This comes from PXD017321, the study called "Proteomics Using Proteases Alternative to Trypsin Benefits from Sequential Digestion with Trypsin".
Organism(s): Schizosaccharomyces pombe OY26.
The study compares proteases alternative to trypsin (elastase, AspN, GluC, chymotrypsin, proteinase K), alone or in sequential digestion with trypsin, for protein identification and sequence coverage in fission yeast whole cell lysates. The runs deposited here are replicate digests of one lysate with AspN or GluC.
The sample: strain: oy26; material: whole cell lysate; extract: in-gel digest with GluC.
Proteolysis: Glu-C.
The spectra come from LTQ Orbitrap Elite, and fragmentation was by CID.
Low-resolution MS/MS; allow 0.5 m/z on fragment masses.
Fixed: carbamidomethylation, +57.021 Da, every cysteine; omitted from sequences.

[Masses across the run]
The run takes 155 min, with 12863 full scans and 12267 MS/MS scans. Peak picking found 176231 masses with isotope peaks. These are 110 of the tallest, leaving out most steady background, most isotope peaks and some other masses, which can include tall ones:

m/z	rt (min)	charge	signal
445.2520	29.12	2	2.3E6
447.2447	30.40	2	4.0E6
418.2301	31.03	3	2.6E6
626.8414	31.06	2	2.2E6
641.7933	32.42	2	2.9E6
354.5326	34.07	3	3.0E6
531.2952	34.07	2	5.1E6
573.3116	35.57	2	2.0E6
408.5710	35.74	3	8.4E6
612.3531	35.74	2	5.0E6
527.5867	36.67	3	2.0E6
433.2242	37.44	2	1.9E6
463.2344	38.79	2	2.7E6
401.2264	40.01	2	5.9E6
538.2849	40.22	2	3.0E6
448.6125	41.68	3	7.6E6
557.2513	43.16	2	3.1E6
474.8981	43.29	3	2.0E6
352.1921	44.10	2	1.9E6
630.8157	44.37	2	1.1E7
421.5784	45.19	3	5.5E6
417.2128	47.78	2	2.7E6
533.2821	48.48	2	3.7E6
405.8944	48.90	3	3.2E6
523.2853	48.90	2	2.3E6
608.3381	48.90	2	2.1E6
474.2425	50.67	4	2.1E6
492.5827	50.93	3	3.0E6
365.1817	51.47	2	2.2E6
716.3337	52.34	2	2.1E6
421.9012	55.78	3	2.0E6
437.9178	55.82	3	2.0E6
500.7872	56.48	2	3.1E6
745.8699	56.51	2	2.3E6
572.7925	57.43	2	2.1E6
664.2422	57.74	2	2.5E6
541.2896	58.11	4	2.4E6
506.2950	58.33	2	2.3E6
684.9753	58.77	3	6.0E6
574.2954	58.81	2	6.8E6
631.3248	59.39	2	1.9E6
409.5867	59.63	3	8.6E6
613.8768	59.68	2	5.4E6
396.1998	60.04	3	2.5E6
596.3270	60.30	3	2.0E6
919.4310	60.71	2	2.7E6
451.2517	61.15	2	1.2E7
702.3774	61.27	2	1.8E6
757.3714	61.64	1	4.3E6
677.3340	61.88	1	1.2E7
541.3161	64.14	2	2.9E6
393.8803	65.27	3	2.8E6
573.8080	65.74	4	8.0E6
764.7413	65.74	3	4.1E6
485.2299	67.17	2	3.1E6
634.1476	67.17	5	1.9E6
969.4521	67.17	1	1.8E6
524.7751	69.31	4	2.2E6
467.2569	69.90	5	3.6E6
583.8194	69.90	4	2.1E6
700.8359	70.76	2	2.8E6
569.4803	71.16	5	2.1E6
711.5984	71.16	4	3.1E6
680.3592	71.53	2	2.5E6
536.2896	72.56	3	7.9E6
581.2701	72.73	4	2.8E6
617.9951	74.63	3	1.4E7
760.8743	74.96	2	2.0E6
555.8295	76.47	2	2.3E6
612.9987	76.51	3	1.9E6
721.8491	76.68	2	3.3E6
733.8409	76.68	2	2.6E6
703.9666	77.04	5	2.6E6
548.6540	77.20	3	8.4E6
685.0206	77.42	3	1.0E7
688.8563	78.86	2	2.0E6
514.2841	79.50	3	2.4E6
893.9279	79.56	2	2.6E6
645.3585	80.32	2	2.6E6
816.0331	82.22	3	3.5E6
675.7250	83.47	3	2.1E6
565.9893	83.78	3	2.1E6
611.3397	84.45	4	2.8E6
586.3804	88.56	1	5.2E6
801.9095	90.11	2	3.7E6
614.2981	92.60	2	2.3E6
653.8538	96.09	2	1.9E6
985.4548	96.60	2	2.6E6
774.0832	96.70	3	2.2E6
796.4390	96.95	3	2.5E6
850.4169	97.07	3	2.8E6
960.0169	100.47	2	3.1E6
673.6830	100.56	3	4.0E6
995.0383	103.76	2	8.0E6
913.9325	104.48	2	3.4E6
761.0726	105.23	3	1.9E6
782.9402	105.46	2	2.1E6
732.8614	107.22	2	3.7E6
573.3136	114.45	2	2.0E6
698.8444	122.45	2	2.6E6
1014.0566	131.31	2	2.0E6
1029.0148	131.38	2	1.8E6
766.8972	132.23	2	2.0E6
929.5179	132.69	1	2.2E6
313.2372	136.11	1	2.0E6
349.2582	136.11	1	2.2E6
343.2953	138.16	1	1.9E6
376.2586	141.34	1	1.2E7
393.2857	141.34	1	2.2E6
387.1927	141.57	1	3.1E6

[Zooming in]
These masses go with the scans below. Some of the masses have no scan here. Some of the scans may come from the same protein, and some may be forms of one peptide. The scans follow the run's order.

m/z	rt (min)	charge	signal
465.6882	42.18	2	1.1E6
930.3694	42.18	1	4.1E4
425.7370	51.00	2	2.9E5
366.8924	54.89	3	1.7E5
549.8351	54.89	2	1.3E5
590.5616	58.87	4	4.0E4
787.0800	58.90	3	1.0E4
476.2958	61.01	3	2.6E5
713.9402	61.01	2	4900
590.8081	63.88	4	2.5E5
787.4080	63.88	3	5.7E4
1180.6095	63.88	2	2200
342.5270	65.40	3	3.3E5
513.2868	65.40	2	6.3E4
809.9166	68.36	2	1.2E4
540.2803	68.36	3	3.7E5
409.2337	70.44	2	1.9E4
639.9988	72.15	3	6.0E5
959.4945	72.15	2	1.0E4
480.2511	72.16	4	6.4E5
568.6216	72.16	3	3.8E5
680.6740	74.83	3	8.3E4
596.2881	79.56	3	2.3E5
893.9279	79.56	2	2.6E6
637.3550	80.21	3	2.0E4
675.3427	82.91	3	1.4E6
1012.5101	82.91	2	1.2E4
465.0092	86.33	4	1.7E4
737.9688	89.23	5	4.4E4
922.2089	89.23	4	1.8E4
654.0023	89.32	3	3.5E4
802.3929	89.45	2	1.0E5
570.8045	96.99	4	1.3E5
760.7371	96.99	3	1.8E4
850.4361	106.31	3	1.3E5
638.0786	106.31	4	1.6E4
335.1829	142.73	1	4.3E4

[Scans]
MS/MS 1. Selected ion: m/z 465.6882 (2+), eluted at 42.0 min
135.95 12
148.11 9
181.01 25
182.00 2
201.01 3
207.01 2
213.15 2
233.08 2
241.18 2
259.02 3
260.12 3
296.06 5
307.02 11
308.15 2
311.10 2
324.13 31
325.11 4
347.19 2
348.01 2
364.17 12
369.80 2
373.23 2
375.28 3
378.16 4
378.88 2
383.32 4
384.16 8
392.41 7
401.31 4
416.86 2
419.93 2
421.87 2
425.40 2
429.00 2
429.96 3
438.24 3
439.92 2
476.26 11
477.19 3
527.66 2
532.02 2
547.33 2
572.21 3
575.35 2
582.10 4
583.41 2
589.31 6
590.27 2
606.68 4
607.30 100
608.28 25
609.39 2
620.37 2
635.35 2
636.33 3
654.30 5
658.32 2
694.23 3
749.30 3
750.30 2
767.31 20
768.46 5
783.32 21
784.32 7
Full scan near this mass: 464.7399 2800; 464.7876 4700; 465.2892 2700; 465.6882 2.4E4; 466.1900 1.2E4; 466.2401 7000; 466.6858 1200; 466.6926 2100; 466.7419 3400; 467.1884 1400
Likeliest peptide: YCMKAEE
ID confidence: 99%
Source protein: Alcohol dehydrogenase (adh1, P00332)
Peak identities: 607.30 (y5), 324.13 (b2), 608.28 (y5 isotope), 783.32 (b6), 767.31 (y6), 476.26 (y4), 148.11 (y1), 384.16 (y6++), 784.32 (b6 isotope), 589.31 (y5-H2O), 768.46 (y6 isotope), 296.06 (a2), 654.30 (b5), 259.02 (y2-H2O), 477.19 (y4 isotope), 636.33 (b5-H2O), 749.30 (y6-H2O)

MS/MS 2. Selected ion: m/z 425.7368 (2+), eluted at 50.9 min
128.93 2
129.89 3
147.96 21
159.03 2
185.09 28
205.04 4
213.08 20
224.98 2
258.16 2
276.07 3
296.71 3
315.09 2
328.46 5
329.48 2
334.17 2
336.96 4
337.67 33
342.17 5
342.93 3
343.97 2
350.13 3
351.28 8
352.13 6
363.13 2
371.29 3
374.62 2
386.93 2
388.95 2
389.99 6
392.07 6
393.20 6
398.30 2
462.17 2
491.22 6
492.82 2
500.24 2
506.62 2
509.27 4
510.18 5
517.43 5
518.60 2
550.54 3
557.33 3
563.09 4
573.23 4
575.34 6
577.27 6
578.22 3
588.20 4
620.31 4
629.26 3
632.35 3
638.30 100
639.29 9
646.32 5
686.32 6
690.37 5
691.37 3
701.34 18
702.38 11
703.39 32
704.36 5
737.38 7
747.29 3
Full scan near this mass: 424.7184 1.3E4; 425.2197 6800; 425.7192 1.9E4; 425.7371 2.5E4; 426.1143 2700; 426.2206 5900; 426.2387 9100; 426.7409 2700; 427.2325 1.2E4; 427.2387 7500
Likeliest peptide: LVKSFGAE
ID confidence: 99%
Source protein: Alcohol dehydrogenase (adh1, P00332)
Peak identities: 638.30 (y6), 703.39 (b7), 185.09 (a2), 147.96 (y1), 213.08 (b2), 639.29 (y6 isotope), 737.38 (y7), 686.32 (b7-NH3), 575.34 (b5), 704.36 (b7 isotope), 510.18 (y5), 620.31 (y6-H2O), 276.07 (y3), 557.33 (b5-H2O), 632.35 (b6)

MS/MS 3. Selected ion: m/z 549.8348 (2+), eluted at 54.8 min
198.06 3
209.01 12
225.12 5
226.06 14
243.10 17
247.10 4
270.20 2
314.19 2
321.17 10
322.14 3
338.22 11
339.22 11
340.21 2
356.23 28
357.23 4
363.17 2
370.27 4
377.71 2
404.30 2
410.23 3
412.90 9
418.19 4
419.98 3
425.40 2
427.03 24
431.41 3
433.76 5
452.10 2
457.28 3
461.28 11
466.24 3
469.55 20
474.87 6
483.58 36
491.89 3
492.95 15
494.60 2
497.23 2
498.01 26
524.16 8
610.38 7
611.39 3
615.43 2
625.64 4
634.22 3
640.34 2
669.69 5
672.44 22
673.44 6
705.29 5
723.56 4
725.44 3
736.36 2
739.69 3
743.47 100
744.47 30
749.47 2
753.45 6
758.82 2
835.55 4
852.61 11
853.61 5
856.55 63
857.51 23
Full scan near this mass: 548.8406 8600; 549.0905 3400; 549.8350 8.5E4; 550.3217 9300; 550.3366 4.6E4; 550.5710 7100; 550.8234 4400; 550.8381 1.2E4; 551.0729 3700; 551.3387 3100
Likeliest peptide: NKIAGRIVLD
ID confidence: 99%
Source protein: Alcohol dehydrogenase (adh1, P00332)
Peak identities: 743.47 (y7), 856.55 (y8), 483.58 (b9++), 744.47 (y7 isotope), 356.23 (b3), 427.03 (b8++), 857.51 (y8 isotope), 672.44 (y6), 243.10 (b2), 492.95 (y9++), 226.06 (b2-NH3), 852.61 (b8), 339.22 (b3-NH3), 338.22 (b3-H2O), 673.44 (y6 isotope), 753.45 (b7), 853.61 (b8 isotope), 225.12 (b2-H2O), 247.10 (y2), 357.23 (b3 isotope), 835.55 (b8-NH3), 466.24 (b5-H2O), 410.23 (b4-NH3), 640.34 (b6), 615.43 (y5), 736.36 (b7-NH3)

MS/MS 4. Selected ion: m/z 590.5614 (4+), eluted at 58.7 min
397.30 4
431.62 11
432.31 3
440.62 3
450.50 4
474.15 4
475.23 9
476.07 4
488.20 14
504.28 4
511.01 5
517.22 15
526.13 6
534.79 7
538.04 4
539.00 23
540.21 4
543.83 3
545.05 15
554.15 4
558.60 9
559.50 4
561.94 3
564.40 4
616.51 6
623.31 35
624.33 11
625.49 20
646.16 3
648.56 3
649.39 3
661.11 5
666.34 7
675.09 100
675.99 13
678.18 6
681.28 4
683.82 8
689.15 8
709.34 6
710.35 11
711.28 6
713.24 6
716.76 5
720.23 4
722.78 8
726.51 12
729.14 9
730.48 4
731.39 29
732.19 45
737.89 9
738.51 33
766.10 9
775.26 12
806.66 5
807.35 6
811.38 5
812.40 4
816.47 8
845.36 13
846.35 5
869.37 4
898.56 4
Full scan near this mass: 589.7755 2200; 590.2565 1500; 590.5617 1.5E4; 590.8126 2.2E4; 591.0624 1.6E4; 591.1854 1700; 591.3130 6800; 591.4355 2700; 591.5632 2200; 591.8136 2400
Likeliest peptide: AVKAATNGGAHGTLVLSTSPKSYE
ID confidence: 90%
Source protein: Alcohol dehydrogenase (adh1, P00332)
Peak identities: 675.09 (b15++), 623.31 (y5), 738.51 (b23+++), 731.39 (b16++), 625.49 (b14++), 517.22 (b17+++), 488.20 (b16+++), 775.26 (b17++), 624.33 (y5 isotope), 710.35 (y6), 766.10 (b17-H2O++), 816.47 (b18-H2O++), 711.28 (y6 isotope), 811.38 (y7), 898.56 (y8), 812.40 (y7 isotope)

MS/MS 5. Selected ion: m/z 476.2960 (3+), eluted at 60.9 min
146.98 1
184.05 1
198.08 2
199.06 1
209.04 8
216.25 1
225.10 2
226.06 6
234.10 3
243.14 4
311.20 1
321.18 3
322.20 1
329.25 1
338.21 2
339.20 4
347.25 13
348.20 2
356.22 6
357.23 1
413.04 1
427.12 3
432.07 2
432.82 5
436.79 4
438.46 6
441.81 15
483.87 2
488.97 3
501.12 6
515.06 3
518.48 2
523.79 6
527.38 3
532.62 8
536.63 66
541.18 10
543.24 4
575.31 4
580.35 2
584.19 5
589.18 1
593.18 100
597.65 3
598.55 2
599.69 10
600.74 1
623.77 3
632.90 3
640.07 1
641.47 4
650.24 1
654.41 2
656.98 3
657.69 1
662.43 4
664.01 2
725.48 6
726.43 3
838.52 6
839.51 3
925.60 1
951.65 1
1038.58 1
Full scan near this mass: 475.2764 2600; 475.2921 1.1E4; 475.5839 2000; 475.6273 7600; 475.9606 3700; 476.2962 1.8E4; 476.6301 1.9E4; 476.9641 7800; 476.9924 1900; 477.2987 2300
Against scan 3, the neutral mass is about 328.21 Da heavier. Recurring here: scan 3's b2 and b3. Shifted by that mass, divided by the ion's charge: that scan's y2 to 575.31 (y5 here), y9++ to 656.98 (y12++ here).
Likeliest peptide: NKIAGRIVLDLSK
ID confidence: 99%
Source protein: Alcohol dehydrogenase (adh1, P00332)
Peak identities: 593.18 (y11++), 536.63 (y10++), 347.25 (y3), 541.18 (b10++), 356.22 (b3), 501.12 (y9++), 226.06 (b2-NH3), 243.14 (b2), 575.31 (y5), 339.20 (b3-NH3), 597.65 (b11++), 656.98 (y12++), 234.10 (y2), 357.23 (b3 isotope)

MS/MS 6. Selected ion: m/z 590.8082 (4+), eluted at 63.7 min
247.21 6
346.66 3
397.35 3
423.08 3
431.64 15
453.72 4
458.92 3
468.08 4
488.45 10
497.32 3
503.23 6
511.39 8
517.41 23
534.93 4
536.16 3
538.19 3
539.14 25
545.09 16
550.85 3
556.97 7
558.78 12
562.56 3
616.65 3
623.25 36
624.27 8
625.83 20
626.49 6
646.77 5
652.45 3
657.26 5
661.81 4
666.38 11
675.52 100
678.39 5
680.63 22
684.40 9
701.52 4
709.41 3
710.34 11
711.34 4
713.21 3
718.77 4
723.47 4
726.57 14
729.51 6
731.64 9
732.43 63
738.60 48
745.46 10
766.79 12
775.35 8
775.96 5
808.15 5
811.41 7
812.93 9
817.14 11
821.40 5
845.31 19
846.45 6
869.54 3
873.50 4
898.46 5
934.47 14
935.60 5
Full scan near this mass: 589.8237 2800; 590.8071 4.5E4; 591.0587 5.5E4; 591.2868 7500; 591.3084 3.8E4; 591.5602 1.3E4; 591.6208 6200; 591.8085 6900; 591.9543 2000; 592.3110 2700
Compared with scan 4, this peptide measures about 0.99 Da heavier. The peaks in common include scan 4's b16+++, b17++, b17+++, b23+++, y5, y6, y7 and y8.
Likeliest peptide: AVKAATN(+0.98)GGAHGTLVLSTSPKSYE
ID confidence: 80%
Source protein: Alcohol dehydrogenase (adh1, P00332), if the peptide is right
Peak identities: 675.52 (b15++), 738.60 (b23+++), 623.25 (y5), 517.41 (b17+++), 625.83 (b14++), 817.14 (b18-H2O++), 710.34 (y6), 666.38 (b15-H2O++), 488.45 (b16+++), 684.40 (b22+++), 775.35 (b17++), 624.27 (y5 isotope), 811.41 (y7), 657.26 (b7), 898.46 (y8), 711.34 (y6 isotope), 869.54 (b19++)

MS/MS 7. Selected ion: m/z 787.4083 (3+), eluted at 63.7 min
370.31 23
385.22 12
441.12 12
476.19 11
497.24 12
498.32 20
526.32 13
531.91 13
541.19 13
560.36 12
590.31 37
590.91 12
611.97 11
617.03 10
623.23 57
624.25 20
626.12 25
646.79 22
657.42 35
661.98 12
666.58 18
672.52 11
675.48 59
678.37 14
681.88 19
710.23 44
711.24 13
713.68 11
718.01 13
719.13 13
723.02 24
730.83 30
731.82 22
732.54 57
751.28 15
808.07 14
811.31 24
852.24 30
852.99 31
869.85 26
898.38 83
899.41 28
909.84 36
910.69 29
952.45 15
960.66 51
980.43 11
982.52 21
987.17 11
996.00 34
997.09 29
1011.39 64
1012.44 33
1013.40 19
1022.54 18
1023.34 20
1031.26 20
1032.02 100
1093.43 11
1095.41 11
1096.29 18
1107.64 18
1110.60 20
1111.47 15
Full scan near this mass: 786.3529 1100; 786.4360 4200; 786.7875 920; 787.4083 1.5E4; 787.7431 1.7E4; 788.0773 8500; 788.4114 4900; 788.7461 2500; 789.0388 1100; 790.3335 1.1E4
Compared with scan 4, this peptide measures about 0.99 Da heavier. Shared peaks include scan 4's b15++, y5, y6, y7 and y8.
Likeliest peptide: AVKAATN(+0.98)GGAHGTLVLSTSPKSYE
ID confidence: 90%
Source protein: Alcohol dehydrogenase (adh1, P00332)
Peak identities: 898.38 (y8), 1011.39 (y9), 675.48 (b15++), 623.23 (y5), 960.66 (y19++), 710.23 (y6), 909.84 (y18++), 657.42 (b7), 996.00 (y20++), 1012.44 (y9 isotope), 852.24 (y17++), 899.41 (y8 isotope), 869.85 (b19++), 811.31 (y7), 723.02 (b16-H2O++), 982.52 (b21++), 1110.60 (y10), 624.25 (y5 isotope), 1111.47 (y10 isotope), 711.24 (y6 isotope), 526.32 (y4), 560.36 (b13-H2O++), 441.12 (b5), 1095.41 (y22++), 1093.43 (y10-NH3)

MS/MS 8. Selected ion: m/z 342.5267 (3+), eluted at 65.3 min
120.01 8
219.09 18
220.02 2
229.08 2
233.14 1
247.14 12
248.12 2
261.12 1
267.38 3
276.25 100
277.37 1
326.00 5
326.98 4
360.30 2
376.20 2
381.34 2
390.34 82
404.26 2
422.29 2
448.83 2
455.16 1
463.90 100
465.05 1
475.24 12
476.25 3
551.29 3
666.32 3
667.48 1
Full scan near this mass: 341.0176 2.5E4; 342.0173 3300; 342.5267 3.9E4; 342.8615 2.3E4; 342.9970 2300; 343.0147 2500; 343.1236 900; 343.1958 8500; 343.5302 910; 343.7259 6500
Likeliest peptide: VFLDFKKE
ID confidence: 99%
Source protein: Alcohol dehydrogenase (adh1, P00332)
Peak identities: 276.25 (y2 or y4++), 463.90 (y7++), 390.34 (y6++), 219.09 (a2), 247.14 (b2), 475.24 (b4), 120.01 (F immonium), 666.32 (y5), 476.25 (b4 isotope), 551.29 (y4), 381.34 (y6-H2O++), 404.26 (y3), 376.20 (b6++), 360.30 (b3), 667.48 (y5 isotope)

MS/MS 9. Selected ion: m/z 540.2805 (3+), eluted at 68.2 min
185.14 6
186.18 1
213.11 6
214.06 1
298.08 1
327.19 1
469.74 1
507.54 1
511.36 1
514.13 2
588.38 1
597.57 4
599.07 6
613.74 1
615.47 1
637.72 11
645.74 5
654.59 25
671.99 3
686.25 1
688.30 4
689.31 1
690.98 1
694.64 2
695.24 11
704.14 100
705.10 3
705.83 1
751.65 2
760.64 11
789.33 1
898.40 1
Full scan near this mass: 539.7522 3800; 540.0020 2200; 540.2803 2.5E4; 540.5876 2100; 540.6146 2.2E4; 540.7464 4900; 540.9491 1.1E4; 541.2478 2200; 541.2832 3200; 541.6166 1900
Likeliest peptide: VLVNIKYTGVCHTD
ID confidence: 99%
Source protein: Alcohol dehydrogenase (adh1, P00332)
Peak identities: 704.14 (y12++), 654.59 (y11++), 695.24 (y12-H2O++ or y12-NH3++), 760.64 (y13++), 213.11 (b2), 185.14 (a2), 597.57 (y10++), 688.30 (y6), 514.13 (y4-H2O), 789.33 (y7), 689.31 (y6 isotope)

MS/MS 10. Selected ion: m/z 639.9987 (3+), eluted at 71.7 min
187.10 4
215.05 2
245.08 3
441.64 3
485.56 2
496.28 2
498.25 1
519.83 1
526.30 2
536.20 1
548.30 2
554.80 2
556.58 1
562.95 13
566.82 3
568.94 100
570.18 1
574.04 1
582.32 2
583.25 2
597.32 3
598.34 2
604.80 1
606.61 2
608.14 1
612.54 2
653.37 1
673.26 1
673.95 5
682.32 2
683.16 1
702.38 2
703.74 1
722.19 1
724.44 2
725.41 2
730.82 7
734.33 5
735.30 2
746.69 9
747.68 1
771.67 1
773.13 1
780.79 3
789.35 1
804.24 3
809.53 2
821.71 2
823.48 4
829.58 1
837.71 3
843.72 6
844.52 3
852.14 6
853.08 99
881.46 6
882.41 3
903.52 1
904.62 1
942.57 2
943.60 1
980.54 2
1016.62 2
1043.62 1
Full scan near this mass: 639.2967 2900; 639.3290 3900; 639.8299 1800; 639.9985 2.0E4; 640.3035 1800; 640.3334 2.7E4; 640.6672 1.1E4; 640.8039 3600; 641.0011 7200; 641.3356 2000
Likeliest peptide: TIPDKQLAAVFHTHGGPE
ID confidence: 99%
Source protein: Alcohol dehydrogenase (adh1, P00332)
Peak identities: 568.94 (y16+++), 562.95 (y16-H2O+++), 746.69 (y14++), 881.46 (y8), 734.33 (y7), 187.10 (a2), 245.08 (y2), 804.24 (y15++), 597.32 (y6), 837.71 (b16++), 882.41 (y8 isotope), 215.05 (b2), 682.32 (y13++), 735.30 (y7 isotope)

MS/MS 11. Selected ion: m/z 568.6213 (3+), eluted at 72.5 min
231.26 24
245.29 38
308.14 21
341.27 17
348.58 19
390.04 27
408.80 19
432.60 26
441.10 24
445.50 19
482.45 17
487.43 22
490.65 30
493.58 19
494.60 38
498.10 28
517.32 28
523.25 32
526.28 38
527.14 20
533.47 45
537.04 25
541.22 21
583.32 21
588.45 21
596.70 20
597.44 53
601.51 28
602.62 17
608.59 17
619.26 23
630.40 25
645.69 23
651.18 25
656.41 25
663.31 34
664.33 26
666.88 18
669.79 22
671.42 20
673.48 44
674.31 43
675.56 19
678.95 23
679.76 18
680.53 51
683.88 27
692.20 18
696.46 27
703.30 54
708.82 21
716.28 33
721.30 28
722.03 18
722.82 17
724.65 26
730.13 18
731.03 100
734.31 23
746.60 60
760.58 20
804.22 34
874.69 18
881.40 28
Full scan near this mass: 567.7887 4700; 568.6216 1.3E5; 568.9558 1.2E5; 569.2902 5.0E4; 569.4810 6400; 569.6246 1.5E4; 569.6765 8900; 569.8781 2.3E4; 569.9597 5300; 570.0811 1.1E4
Relative to scan 10, this peptide measures about 214.13 Da lighter. The two peak together, so the shorter may have broken off the longer in the ion source. The peaks in common include scan 10's y2, y6, y7, y8, y14++ and y15++.
Likeliest peptide: PDKQLAAVFHTHGGPE
ID confidence: 99%
Source protein: Alcohol dehydrogenase (adh1, P00332)
Peak identities: 746.60 (y14++), 597.44 (y6), 673.48 (b12++), 245.29 (y2), 526.28 (y10++), 804.22 (y15++), 881.40 (y8), 724.65 (b7), 734.31 (y7), 341.27 (b3 or y4-H2O)

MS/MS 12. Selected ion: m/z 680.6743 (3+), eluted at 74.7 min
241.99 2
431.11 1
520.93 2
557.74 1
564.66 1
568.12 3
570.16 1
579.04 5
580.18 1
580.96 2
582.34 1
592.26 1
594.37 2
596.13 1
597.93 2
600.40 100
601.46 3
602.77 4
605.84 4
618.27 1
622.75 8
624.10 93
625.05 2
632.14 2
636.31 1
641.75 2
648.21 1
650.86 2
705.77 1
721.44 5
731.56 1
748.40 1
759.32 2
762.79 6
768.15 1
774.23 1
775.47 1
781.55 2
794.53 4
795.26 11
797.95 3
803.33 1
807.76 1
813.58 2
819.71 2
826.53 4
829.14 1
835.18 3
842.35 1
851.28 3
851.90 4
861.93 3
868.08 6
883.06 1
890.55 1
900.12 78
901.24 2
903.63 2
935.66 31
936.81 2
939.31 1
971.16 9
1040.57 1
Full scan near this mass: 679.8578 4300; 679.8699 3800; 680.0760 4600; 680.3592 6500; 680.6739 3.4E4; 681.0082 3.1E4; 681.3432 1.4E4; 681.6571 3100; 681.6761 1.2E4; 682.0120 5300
Likeliest peptide: VAAPIM(+15.99)CAGITCYRALKE
ID confidence: 99%
Source protein: Alcohol dehydrogenase (adh1, P00332)
Peak identities: 600.40 (y15+++), 624.10 (y16+++), 900.12 (y15++), 935.66 (y16++), 795.26 (y13++), 971.16 (y17++), 721.44 (y12++), 826.53 (b15++), 605.84 (y10++), 851.28 (y14++)

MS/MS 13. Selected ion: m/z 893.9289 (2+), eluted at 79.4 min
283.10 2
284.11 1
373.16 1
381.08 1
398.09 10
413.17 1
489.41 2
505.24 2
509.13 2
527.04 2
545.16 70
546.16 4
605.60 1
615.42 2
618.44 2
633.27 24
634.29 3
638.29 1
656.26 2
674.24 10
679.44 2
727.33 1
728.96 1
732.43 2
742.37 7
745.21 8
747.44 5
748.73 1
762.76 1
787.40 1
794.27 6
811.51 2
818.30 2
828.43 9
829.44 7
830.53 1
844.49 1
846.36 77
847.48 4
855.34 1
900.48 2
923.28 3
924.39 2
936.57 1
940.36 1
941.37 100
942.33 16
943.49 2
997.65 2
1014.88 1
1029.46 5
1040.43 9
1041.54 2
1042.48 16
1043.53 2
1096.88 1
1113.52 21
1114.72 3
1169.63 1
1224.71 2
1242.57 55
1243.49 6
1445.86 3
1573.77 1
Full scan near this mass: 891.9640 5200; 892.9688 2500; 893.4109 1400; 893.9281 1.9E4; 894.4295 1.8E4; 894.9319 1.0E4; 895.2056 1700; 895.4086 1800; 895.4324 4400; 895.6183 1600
Likeliest peptide: NVKFEEVPVAEPGQDE
ID confidence: 99%
Source protein: Alcohol dehydrogenase (adh1, P00332)
Peak identities: 941.37 (y9), 846.36 (b7), 545.16 (y5), 1242.57 (b11), 1113.52 (b10), 1042.48 (b9), 942.33 (y9 isotope), 674.24 (y6), 1040.43 (y10), 828.43 (b7-H2O), 745.21 (y7), 1243.49 (b11 isotope), 747.44 (b6), 847.48 (b7 isotope), 546.16 (y5 isotope), 923.28 (y9-H2O), 656.26 (y6-H2O), 818.30 (a7), 1043.53 (b9 isotope), 527.04 (y5-H2O), 1224.71 (b11-H2O), 1041.54 (y10 isotope)

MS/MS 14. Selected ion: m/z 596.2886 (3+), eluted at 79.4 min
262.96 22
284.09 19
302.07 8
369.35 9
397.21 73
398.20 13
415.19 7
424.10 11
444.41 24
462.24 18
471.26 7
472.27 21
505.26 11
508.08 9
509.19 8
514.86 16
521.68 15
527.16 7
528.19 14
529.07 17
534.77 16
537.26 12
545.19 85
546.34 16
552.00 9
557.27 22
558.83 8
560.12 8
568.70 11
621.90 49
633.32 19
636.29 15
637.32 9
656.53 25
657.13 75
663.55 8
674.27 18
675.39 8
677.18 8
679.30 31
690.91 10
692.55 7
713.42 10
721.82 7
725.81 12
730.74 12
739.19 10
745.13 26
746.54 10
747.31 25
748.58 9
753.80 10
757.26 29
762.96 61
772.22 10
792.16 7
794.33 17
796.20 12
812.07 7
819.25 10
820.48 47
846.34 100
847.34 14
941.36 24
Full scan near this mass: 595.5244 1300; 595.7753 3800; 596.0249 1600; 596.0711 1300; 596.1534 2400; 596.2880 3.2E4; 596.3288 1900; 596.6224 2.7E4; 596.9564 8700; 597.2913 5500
The same neutral mass as scan 13, at another charge and at about the same time. Recurring here: that scan's b6, b7, y5, y6, y7 and y9.
Likeliest peptide: NVKFEEVPVAEPGQDE
ID confidence: 99%
Source protein: Alcohol dehydrogenase (adh1, P00332)
Peak identities: 846.34 (b7), 545.19 (y5), 762.96 (b14++), 621.90 (b11++), 820.48 (b15++), 745.13 (y7), 747.31 (b6), 941.36 (y9), 262.96 (y2), 557.27 (b10++), 472.27 (b8++ or b4-NH3), 674.27 (y6), 546.34 (y5 isotope), 521.68 (b9++), 528.19 (y5-NH3), 847.34 (b7 isotope), 675.39 (y6 isotope), 527.16 (y5-H2O), 471.26 (b4-H2O)

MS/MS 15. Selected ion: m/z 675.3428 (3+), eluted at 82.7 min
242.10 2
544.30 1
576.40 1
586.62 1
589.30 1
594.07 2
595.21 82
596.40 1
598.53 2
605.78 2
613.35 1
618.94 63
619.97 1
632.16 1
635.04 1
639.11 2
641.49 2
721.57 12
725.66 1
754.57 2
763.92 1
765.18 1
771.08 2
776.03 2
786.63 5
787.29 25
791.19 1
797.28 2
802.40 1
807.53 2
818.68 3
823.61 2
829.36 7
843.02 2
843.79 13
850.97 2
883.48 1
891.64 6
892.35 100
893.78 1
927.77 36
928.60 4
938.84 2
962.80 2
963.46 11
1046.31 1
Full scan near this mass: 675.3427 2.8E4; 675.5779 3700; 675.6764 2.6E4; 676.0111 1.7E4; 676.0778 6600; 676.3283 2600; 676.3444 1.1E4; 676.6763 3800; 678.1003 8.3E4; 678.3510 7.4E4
Against scan 12, this peptide measures about 15.99 Da lighter. Shared peaks include scan 12's y10++ and y12++. Moved by the same mass, divided by the ion's charge: scan 12's b15++ to 818.68, y13++ to 787.29, y15++ to 892.35, y15+++ to 595.21, y16++ to 927.77.
Likeliest peptide: VAAPIMCAGITCYRALKE
ID confidence: 99%
Source protein: Alcohol dehydrogenase (adh1, P00332)
Peak identities: 892.35 (y15++), 595.21 (y15+++), 618.94 (y16+++), 927.77 (y16++), 787.29 (y13++), 843.79 (y14++), 721.57 (y12++), 963.46 (y17++), 818.68 (b15++), 641.49 (y11++), 605.78 (y10++), 242.10 (b3)

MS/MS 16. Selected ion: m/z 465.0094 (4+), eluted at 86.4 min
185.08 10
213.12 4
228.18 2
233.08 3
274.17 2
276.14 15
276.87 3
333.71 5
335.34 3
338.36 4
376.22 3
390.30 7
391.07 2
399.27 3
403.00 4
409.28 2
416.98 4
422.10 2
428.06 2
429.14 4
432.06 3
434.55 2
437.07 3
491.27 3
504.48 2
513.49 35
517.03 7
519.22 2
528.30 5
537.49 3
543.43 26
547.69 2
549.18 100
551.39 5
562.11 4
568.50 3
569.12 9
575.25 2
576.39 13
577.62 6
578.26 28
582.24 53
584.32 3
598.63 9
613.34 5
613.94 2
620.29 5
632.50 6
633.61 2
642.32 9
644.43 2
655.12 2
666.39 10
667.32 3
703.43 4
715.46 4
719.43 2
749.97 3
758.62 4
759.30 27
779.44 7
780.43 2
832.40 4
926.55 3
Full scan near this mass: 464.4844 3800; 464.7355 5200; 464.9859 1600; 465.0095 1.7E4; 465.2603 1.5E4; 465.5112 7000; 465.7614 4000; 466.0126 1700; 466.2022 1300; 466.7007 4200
Against scan 2, the neutral mass is about 1006.55 Da heavier. Shared peaks include that scan's b2, b6 and b7.
Likeliest peptide: LVKSFGAEVFLDFKKE
ID confidence: 99%
Source protein: Alcohol dehydrogenase (adh1, P00332)
Peak identities: 549.18 (y14+++), 582.24 (y15+++), 513.49 (y8++), 578.26 (y9++), 759.30 (y13++), 276.14 (y2), 576.39 (y15-H2O+++ or y15-NH3+++), 185.08 (a2), 666.39 (y5), 642.32 (y11++), 569.12 (y9-H2O++), 779.44 (y6), 632.50 (b6), 613.34 (y10++), 551.39 (y4), 703.43 (b7), 213.12 (b2), 832.40 (b8), 715.46 (y12++), 667.32 (y5 isotope), 926.55 (y7), 633.61 (b6 isotope), 780.43 (y6 isotope)

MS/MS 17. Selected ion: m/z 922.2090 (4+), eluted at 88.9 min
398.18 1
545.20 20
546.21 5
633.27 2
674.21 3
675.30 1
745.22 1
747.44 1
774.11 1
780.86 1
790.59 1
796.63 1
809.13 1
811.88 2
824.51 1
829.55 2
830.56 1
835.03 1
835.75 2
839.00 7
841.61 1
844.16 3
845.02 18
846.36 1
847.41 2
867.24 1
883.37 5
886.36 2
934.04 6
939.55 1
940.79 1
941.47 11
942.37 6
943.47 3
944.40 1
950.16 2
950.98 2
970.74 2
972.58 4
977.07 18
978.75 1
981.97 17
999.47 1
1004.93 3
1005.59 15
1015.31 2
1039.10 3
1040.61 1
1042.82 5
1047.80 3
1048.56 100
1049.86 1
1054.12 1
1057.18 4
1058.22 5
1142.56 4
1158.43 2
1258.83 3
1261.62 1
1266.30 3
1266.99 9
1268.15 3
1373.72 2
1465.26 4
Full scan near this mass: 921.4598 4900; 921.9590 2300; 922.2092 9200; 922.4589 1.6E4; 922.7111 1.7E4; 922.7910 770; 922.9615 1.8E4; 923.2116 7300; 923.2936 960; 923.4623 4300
Against scan 14, the neutral mass is about 1898.96 Da heavier. Recurring here: scan 14's y5, y6 and y9.
Likeliest peptide: TIPDKQLAAVFHTHGGPENVKFEEVPVAEPGQDE
ID confidence: 99%
Source protein: Alcohol dehydrogenase (adh1, P00332)
Peak identities: 545.20 (y5), 941.47 (y9), 942.37 (y9 isotope), 546.21 (y5 isotope), 1057.18 (b20++), 844.16 (y8), 674.21 (y6), 675.30 (y6 isotope)

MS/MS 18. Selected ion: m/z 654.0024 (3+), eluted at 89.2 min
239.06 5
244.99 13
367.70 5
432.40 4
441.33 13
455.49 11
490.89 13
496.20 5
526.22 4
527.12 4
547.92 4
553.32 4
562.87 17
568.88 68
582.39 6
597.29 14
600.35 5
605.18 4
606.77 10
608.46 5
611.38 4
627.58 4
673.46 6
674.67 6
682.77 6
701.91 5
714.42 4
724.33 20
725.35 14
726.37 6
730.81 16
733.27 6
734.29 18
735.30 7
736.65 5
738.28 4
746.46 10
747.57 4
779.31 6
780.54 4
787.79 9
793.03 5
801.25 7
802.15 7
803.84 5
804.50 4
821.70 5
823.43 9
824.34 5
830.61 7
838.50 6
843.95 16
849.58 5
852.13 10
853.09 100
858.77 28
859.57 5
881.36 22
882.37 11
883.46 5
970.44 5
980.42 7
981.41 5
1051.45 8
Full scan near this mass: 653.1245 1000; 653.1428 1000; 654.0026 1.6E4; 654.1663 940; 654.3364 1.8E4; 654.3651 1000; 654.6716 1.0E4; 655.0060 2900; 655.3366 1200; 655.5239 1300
Compared with scan 10, this peptide measures about 42.01 Da heavier. Shared peaks include scan 10's y2, y7, y8, y14++, y15++ and y16+++. Shifted by that mass, divided by the ion's charge: scan 10's b16++ to 858.77.
Likeliest peptide: (+42.01)-TIPDKQLAAVFHTHGGPE
ID confidence: 99%
Source protein: Alcohol dehydrogenase (adh1, P00332)
Peak identities: 568.88 (y16+++), 858.77 (b16++), 881.36 (y8), 724.33 (b13-NH3++ or b13-H2O++), 734.29 (y7), 597.29 (b5 or y6), 244.99 (y2), 441.33 (y8++), 490.89 (y9++ or b9++), 882.37 (y8 isotope), 746.46 (y14++), 1051.45 (y10), 735.30 (y7 isotope), 838.50 (b7), 496.20 (y5), 803.84 (y15++), 239.06 (b2-H2O), 526.22 (y10++)

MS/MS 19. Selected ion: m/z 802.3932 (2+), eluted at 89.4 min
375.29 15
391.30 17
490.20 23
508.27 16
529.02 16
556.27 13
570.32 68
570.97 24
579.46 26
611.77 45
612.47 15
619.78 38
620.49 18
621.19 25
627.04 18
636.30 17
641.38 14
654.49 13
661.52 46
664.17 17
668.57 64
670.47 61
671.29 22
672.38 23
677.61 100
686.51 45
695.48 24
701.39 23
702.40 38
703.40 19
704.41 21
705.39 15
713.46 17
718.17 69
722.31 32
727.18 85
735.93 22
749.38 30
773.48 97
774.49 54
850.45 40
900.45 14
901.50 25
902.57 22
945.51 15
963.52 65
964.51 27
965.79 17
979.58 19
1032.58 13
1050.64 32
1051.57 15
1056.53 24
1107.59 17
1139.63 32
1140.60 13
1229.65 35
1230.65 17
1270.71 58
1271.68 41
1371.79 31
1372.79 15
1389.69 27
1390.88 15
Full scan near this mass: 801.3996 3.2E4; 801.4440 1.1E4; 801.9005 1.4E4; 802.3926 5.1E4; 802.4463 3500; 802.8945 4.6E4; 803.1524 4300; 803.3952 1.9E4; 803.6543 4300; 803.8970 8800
Likeliest peptide: TICPHIQLSGYTVD
ID confidence: 99%
Source protein: Alcohol dehydrogenase (adh1, P00332)
Peak identities: 963.52 (b8), 1270.71 (b11), 686.51 (b12++ or y12-H2O++), 1271.68 (b11 isotope), 850.45 (b7), 1229.65 (y11), 722.31 (b6), 1050.64 (b9), 1371.79 (b12), 964.51 (b8 isotope), 1389.69 (y12), 695.48 (y12++), 735.93 (b13++), 704.41 (b6-H2O), 1230.65 (y11 isotope), 1107.59 (b10), 1390.88 (y12 isotope), 1051.57 (b9 isotope), 1372.79 (b12 isotope), 375.29 (b3), 945.51 (b8-H2O), 641.38 (y6), 1032.58 (b9-H2O)

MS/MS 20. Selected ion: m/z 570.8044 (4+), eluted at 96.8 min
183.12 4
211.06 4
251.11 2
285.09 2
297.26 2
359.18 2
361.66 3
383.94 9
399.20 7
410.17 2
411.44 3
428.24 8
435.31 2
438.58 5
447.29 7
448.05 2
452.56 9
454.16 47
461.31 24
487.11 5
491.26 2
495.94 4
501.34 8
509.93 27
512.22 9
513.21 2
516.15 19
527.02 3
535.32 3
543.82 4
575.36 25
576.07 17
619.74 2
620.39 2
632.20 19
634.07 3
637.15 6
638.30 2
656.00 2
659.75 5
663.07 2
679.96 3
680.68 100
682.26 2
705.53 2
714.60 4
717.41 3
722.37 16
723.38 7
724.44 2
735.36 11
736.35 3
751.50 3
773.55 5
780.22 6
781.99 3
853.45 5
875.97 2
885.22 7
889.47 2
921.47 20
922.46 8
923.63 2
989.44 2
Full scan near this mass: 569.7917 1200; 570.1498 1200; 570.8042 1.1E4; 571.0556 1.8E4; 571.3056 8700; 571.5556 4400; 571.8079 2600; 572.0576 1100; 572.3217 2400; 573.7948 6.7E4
Likeliest peptide: LHALQGDWPLPAKMPLIGGHE
ID confidence: 99%
Source protein: Alcohol dehydrogenase (adh1, P00332)
Peak identities: 680.68 (y13++), 454.16 (y13+++), 509.93 (b9++), 575.36 (y11++), 461.31 (b8++), 921.47 (b8), 516.15 (y14+++), 632.20 (y12++), 722.37 (y7), 735.36 (b7), 383.94 (y11+++), 512.22 (y5), 922.46 (b8 isotope), 399.20 (y4), 723.38 (y7 isotope), 773.55 (y14++), 853.45 (y8), 736.35 (b7 isotope), 361.66 (y7++), 527.02 (y10++), 251.11 (b2), 620.39 (b6), 285.09 (y2), 491.26 (y9++), 513.21 (y5 isotope), 435.31 (b4)

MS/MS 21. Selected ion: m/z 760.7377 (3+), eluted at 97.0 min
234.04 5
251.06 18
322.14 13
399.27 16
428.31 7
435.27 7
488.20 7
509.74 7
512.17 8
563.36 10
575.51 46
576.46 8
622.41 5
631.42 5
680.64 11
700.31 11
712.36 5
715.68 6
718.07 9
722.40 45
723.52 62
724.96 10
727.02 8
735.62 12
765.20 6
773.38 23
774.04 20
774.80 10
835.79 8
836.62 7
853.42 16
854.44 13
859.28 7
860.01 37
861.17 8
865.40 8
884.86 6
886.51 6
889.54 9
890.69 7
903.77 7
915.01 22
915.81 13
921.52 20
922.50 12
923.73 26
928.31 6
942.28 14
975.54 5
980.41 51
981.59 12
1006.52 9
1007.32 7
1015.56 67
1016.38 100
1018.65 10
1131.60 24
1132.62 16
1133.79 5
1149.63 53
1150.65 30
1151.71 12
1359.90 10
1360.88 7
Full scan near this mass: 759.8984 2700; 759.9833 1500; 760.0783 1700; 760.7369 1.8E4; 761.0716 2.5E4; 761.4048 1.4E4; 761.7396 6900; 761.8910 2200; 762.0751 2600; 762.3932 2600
Same neutral mass as scan 20, at another charge and at about the same time. Recurring here: that scan's b9++, y4, y5, y7, y8, y11++, y13++ and y14++.
Likeliest peptide: LHALQGDWPLPAKMPLIGGHE
ID confidence: 99%
Source protein: Alcohol dehydrogenase (adh1, P00332)
Peak identities: 1015.56 (y19++), 723.52 (y20+++), 1149.63 (y11), 980.41 (y18++), 575.51 (y11++), 722.40 (y7), 1150.65 (y11 isotope), 923.73 (y17++), 1131.60 (b10), 773.38 (y14++), 921.52 (b8), 251.06 (b2), 1132.62 (b10 isotope), 853.42 (y8), 399.27 (y4), 322.14 (b3), 922.50 (b8 isotope), 735.62 (b7), 680.64 (y13++), 563.36 (b5), 1359.90 (y13), 1018.65 (b9), 1006.52 (y19-H2O++), 512.17 (y5), 509.74 (b9++), 1360.88 (y13 isotope), 435.27 (b4), 884.86 (b16++)

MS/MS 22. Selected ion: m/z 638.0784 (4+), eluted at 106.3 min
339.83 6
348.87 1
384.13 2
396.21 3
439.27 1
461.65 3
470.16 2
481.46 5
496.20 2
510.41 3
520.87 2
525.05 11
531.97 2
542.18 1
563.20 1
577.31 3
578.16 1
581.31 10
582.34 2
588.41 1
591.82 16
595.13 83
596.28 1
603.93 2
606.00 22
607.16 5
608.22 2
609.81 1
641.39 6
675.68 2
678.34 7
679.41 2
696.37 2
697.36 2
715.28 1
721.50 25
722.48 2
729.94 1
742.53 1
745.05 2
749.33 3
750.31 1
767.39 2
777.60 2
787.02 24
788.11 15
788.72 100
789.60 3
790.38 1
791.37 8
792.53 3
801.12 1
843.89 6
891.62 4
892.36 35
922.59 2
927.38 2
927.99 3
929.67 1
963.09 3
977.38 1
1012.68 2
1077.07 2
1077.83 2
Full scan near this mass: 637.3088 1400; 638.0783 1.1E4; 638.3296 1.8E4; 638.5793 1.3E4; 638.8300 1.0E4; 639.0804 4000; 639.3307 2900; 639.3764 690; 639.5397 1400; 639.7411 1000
Compared with scan 15, this peptide measures about 525.28 Da heavier. Recurring here: scan 15's y10++, y11++, y12++, y13++, y15++, y15+++ and y17++. Moved by the same mass: that scan's b3 to 767.39 (b8 here).
Likeliest peptide: SVPLEVAAPIMCAGITCYRALKE
ID confidence: 99%
Source protein: Alcohol dehydrogenase (adh1, P00332)
Peak identities: 788.72 (y21+++), 595.13 (y15+++), 892.36 (y15++), 721.50 (y12++), 787.02 (y13++), 606.00 (y10++), 525.05 (y13+++), 678.34 (b7-H2O), 641.39 (y11++), 749.33 (b8-H2O), 963.09 (y17++), 577.31 (y9++), 767.39 (b8), 520.87 (y8++), 679.41 (b7-H2O isotope), 1077.07 (y19++), 696.37 (b7), 750.31 (b8-H2O isotope)

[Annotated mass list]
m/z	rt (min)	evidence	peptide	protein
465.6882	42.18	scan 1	YCMKAEE	adh1
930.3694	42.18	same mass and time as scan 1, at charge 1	YCMKAEE	adh1
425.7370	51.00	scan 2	LVKSFGAE	adh1
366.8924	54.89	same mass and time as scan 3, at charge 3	NKIAGRIVLD	adh1
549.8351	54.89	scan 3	NKIAGRIVLD	adh1
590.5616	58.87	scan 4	AVKAATNGGAHGTLVLSTSPKSYE	adh1
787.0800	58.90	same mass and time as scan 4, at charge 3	AVKAATNGGAHGTLVLSTSPKSYE	adh1
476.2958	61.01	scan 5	NKIAGRIVLDLSK	adh1
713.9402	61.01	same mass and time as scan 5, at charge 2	NKIAGRIVLDLSK	adh1
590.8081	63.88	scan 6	AVKAATN(+0.98)GGAHGTLVLSTSPKSYE (uncertain)	adh1, if the peptide is right
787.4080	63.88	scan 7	AVKAATN(+0.98)GGAHGTLVLSTSPKSYE	adh1
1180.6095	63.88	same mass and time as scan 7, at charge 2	AVKAATN(+0.98)GGAHGTLVLSTSPKSYE	adh1
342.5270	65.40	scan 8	VFLDFKKE	adh1
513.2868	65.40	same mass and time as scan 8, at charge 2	VFLDFKKE	adh1
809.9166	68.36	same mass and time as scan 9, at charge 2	VLVNIKYTGVCHTD	adh1
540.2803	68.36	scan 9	VLVNIKYTGVCHTD	adh1
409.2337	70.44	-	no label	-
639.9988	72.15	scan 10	TIPDKQLAAVFHTHGGPE	adh1
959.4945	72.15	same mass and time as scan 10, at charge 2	TIPDKQLAAVFHTHGGPE	adh1
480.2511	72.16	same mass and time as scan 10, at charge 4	TIPDKQLAAVFHTHGGPE	adh1
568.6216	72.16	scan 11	PDKQLAAVFHTHGGPE	adh1
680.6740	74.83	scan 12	VAAPIM(+15.99)CAGITCYRALKE	adh1
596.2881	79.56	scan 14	NVKFEEVPVAEPGQDE	adh1
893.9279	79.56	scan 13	NVKFEEVPVAEPGQDE	adh1
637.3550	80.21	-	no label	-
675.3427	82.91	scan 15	VAAPIMCAGITCYRALKE	adh1
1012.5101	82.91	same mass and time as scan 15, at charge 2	VAAPIMCAGITCYRALKE	adh1
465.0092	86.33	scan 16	LVKSFGAEVFLDFKKE	adh1
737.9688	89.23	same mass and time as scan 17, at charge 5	TIPDKQLAAVFHTHGGPENVKFEEVPVAEPGQDE	adh1
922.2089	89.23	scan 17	TIPDKQLAAVFHTHGGPENVKFEEVPVAEPGQDE	adh1
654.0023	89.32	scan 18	(+42.01)-TIPDKQLAAVFHTHGGPE	adh1
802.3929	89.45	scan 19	TICPHIQLSGYTVD	adh1
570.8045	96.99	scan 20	LHALQGDWPLPAKMPLIGGHE	adh1
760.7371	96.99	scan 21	LHALQGDWPLPAKMPLIGGHE	adh1
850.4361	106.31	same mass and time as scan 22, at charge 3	SVPLEVAAPIMCAGITCYRALKE	adh1
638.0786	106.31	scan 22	SVPLEVAAPIMCAGITCYRALKE	adh1
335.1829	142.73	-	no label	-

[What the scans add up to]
- Scans 1, 2, 3, 4, 5, 7, 8, 9, 10, 11, 12, 13, 14, 15, 16, 17, 18, 19, 20, 21 and 22: 16 peptides of Alcohol dehydrogenase (adh1, P00332). These scans cover residues 2-70, 105-125, 145-167, 212-227, 233-256 and 338-350 of its 350 residues. Scan 6 may belong here too.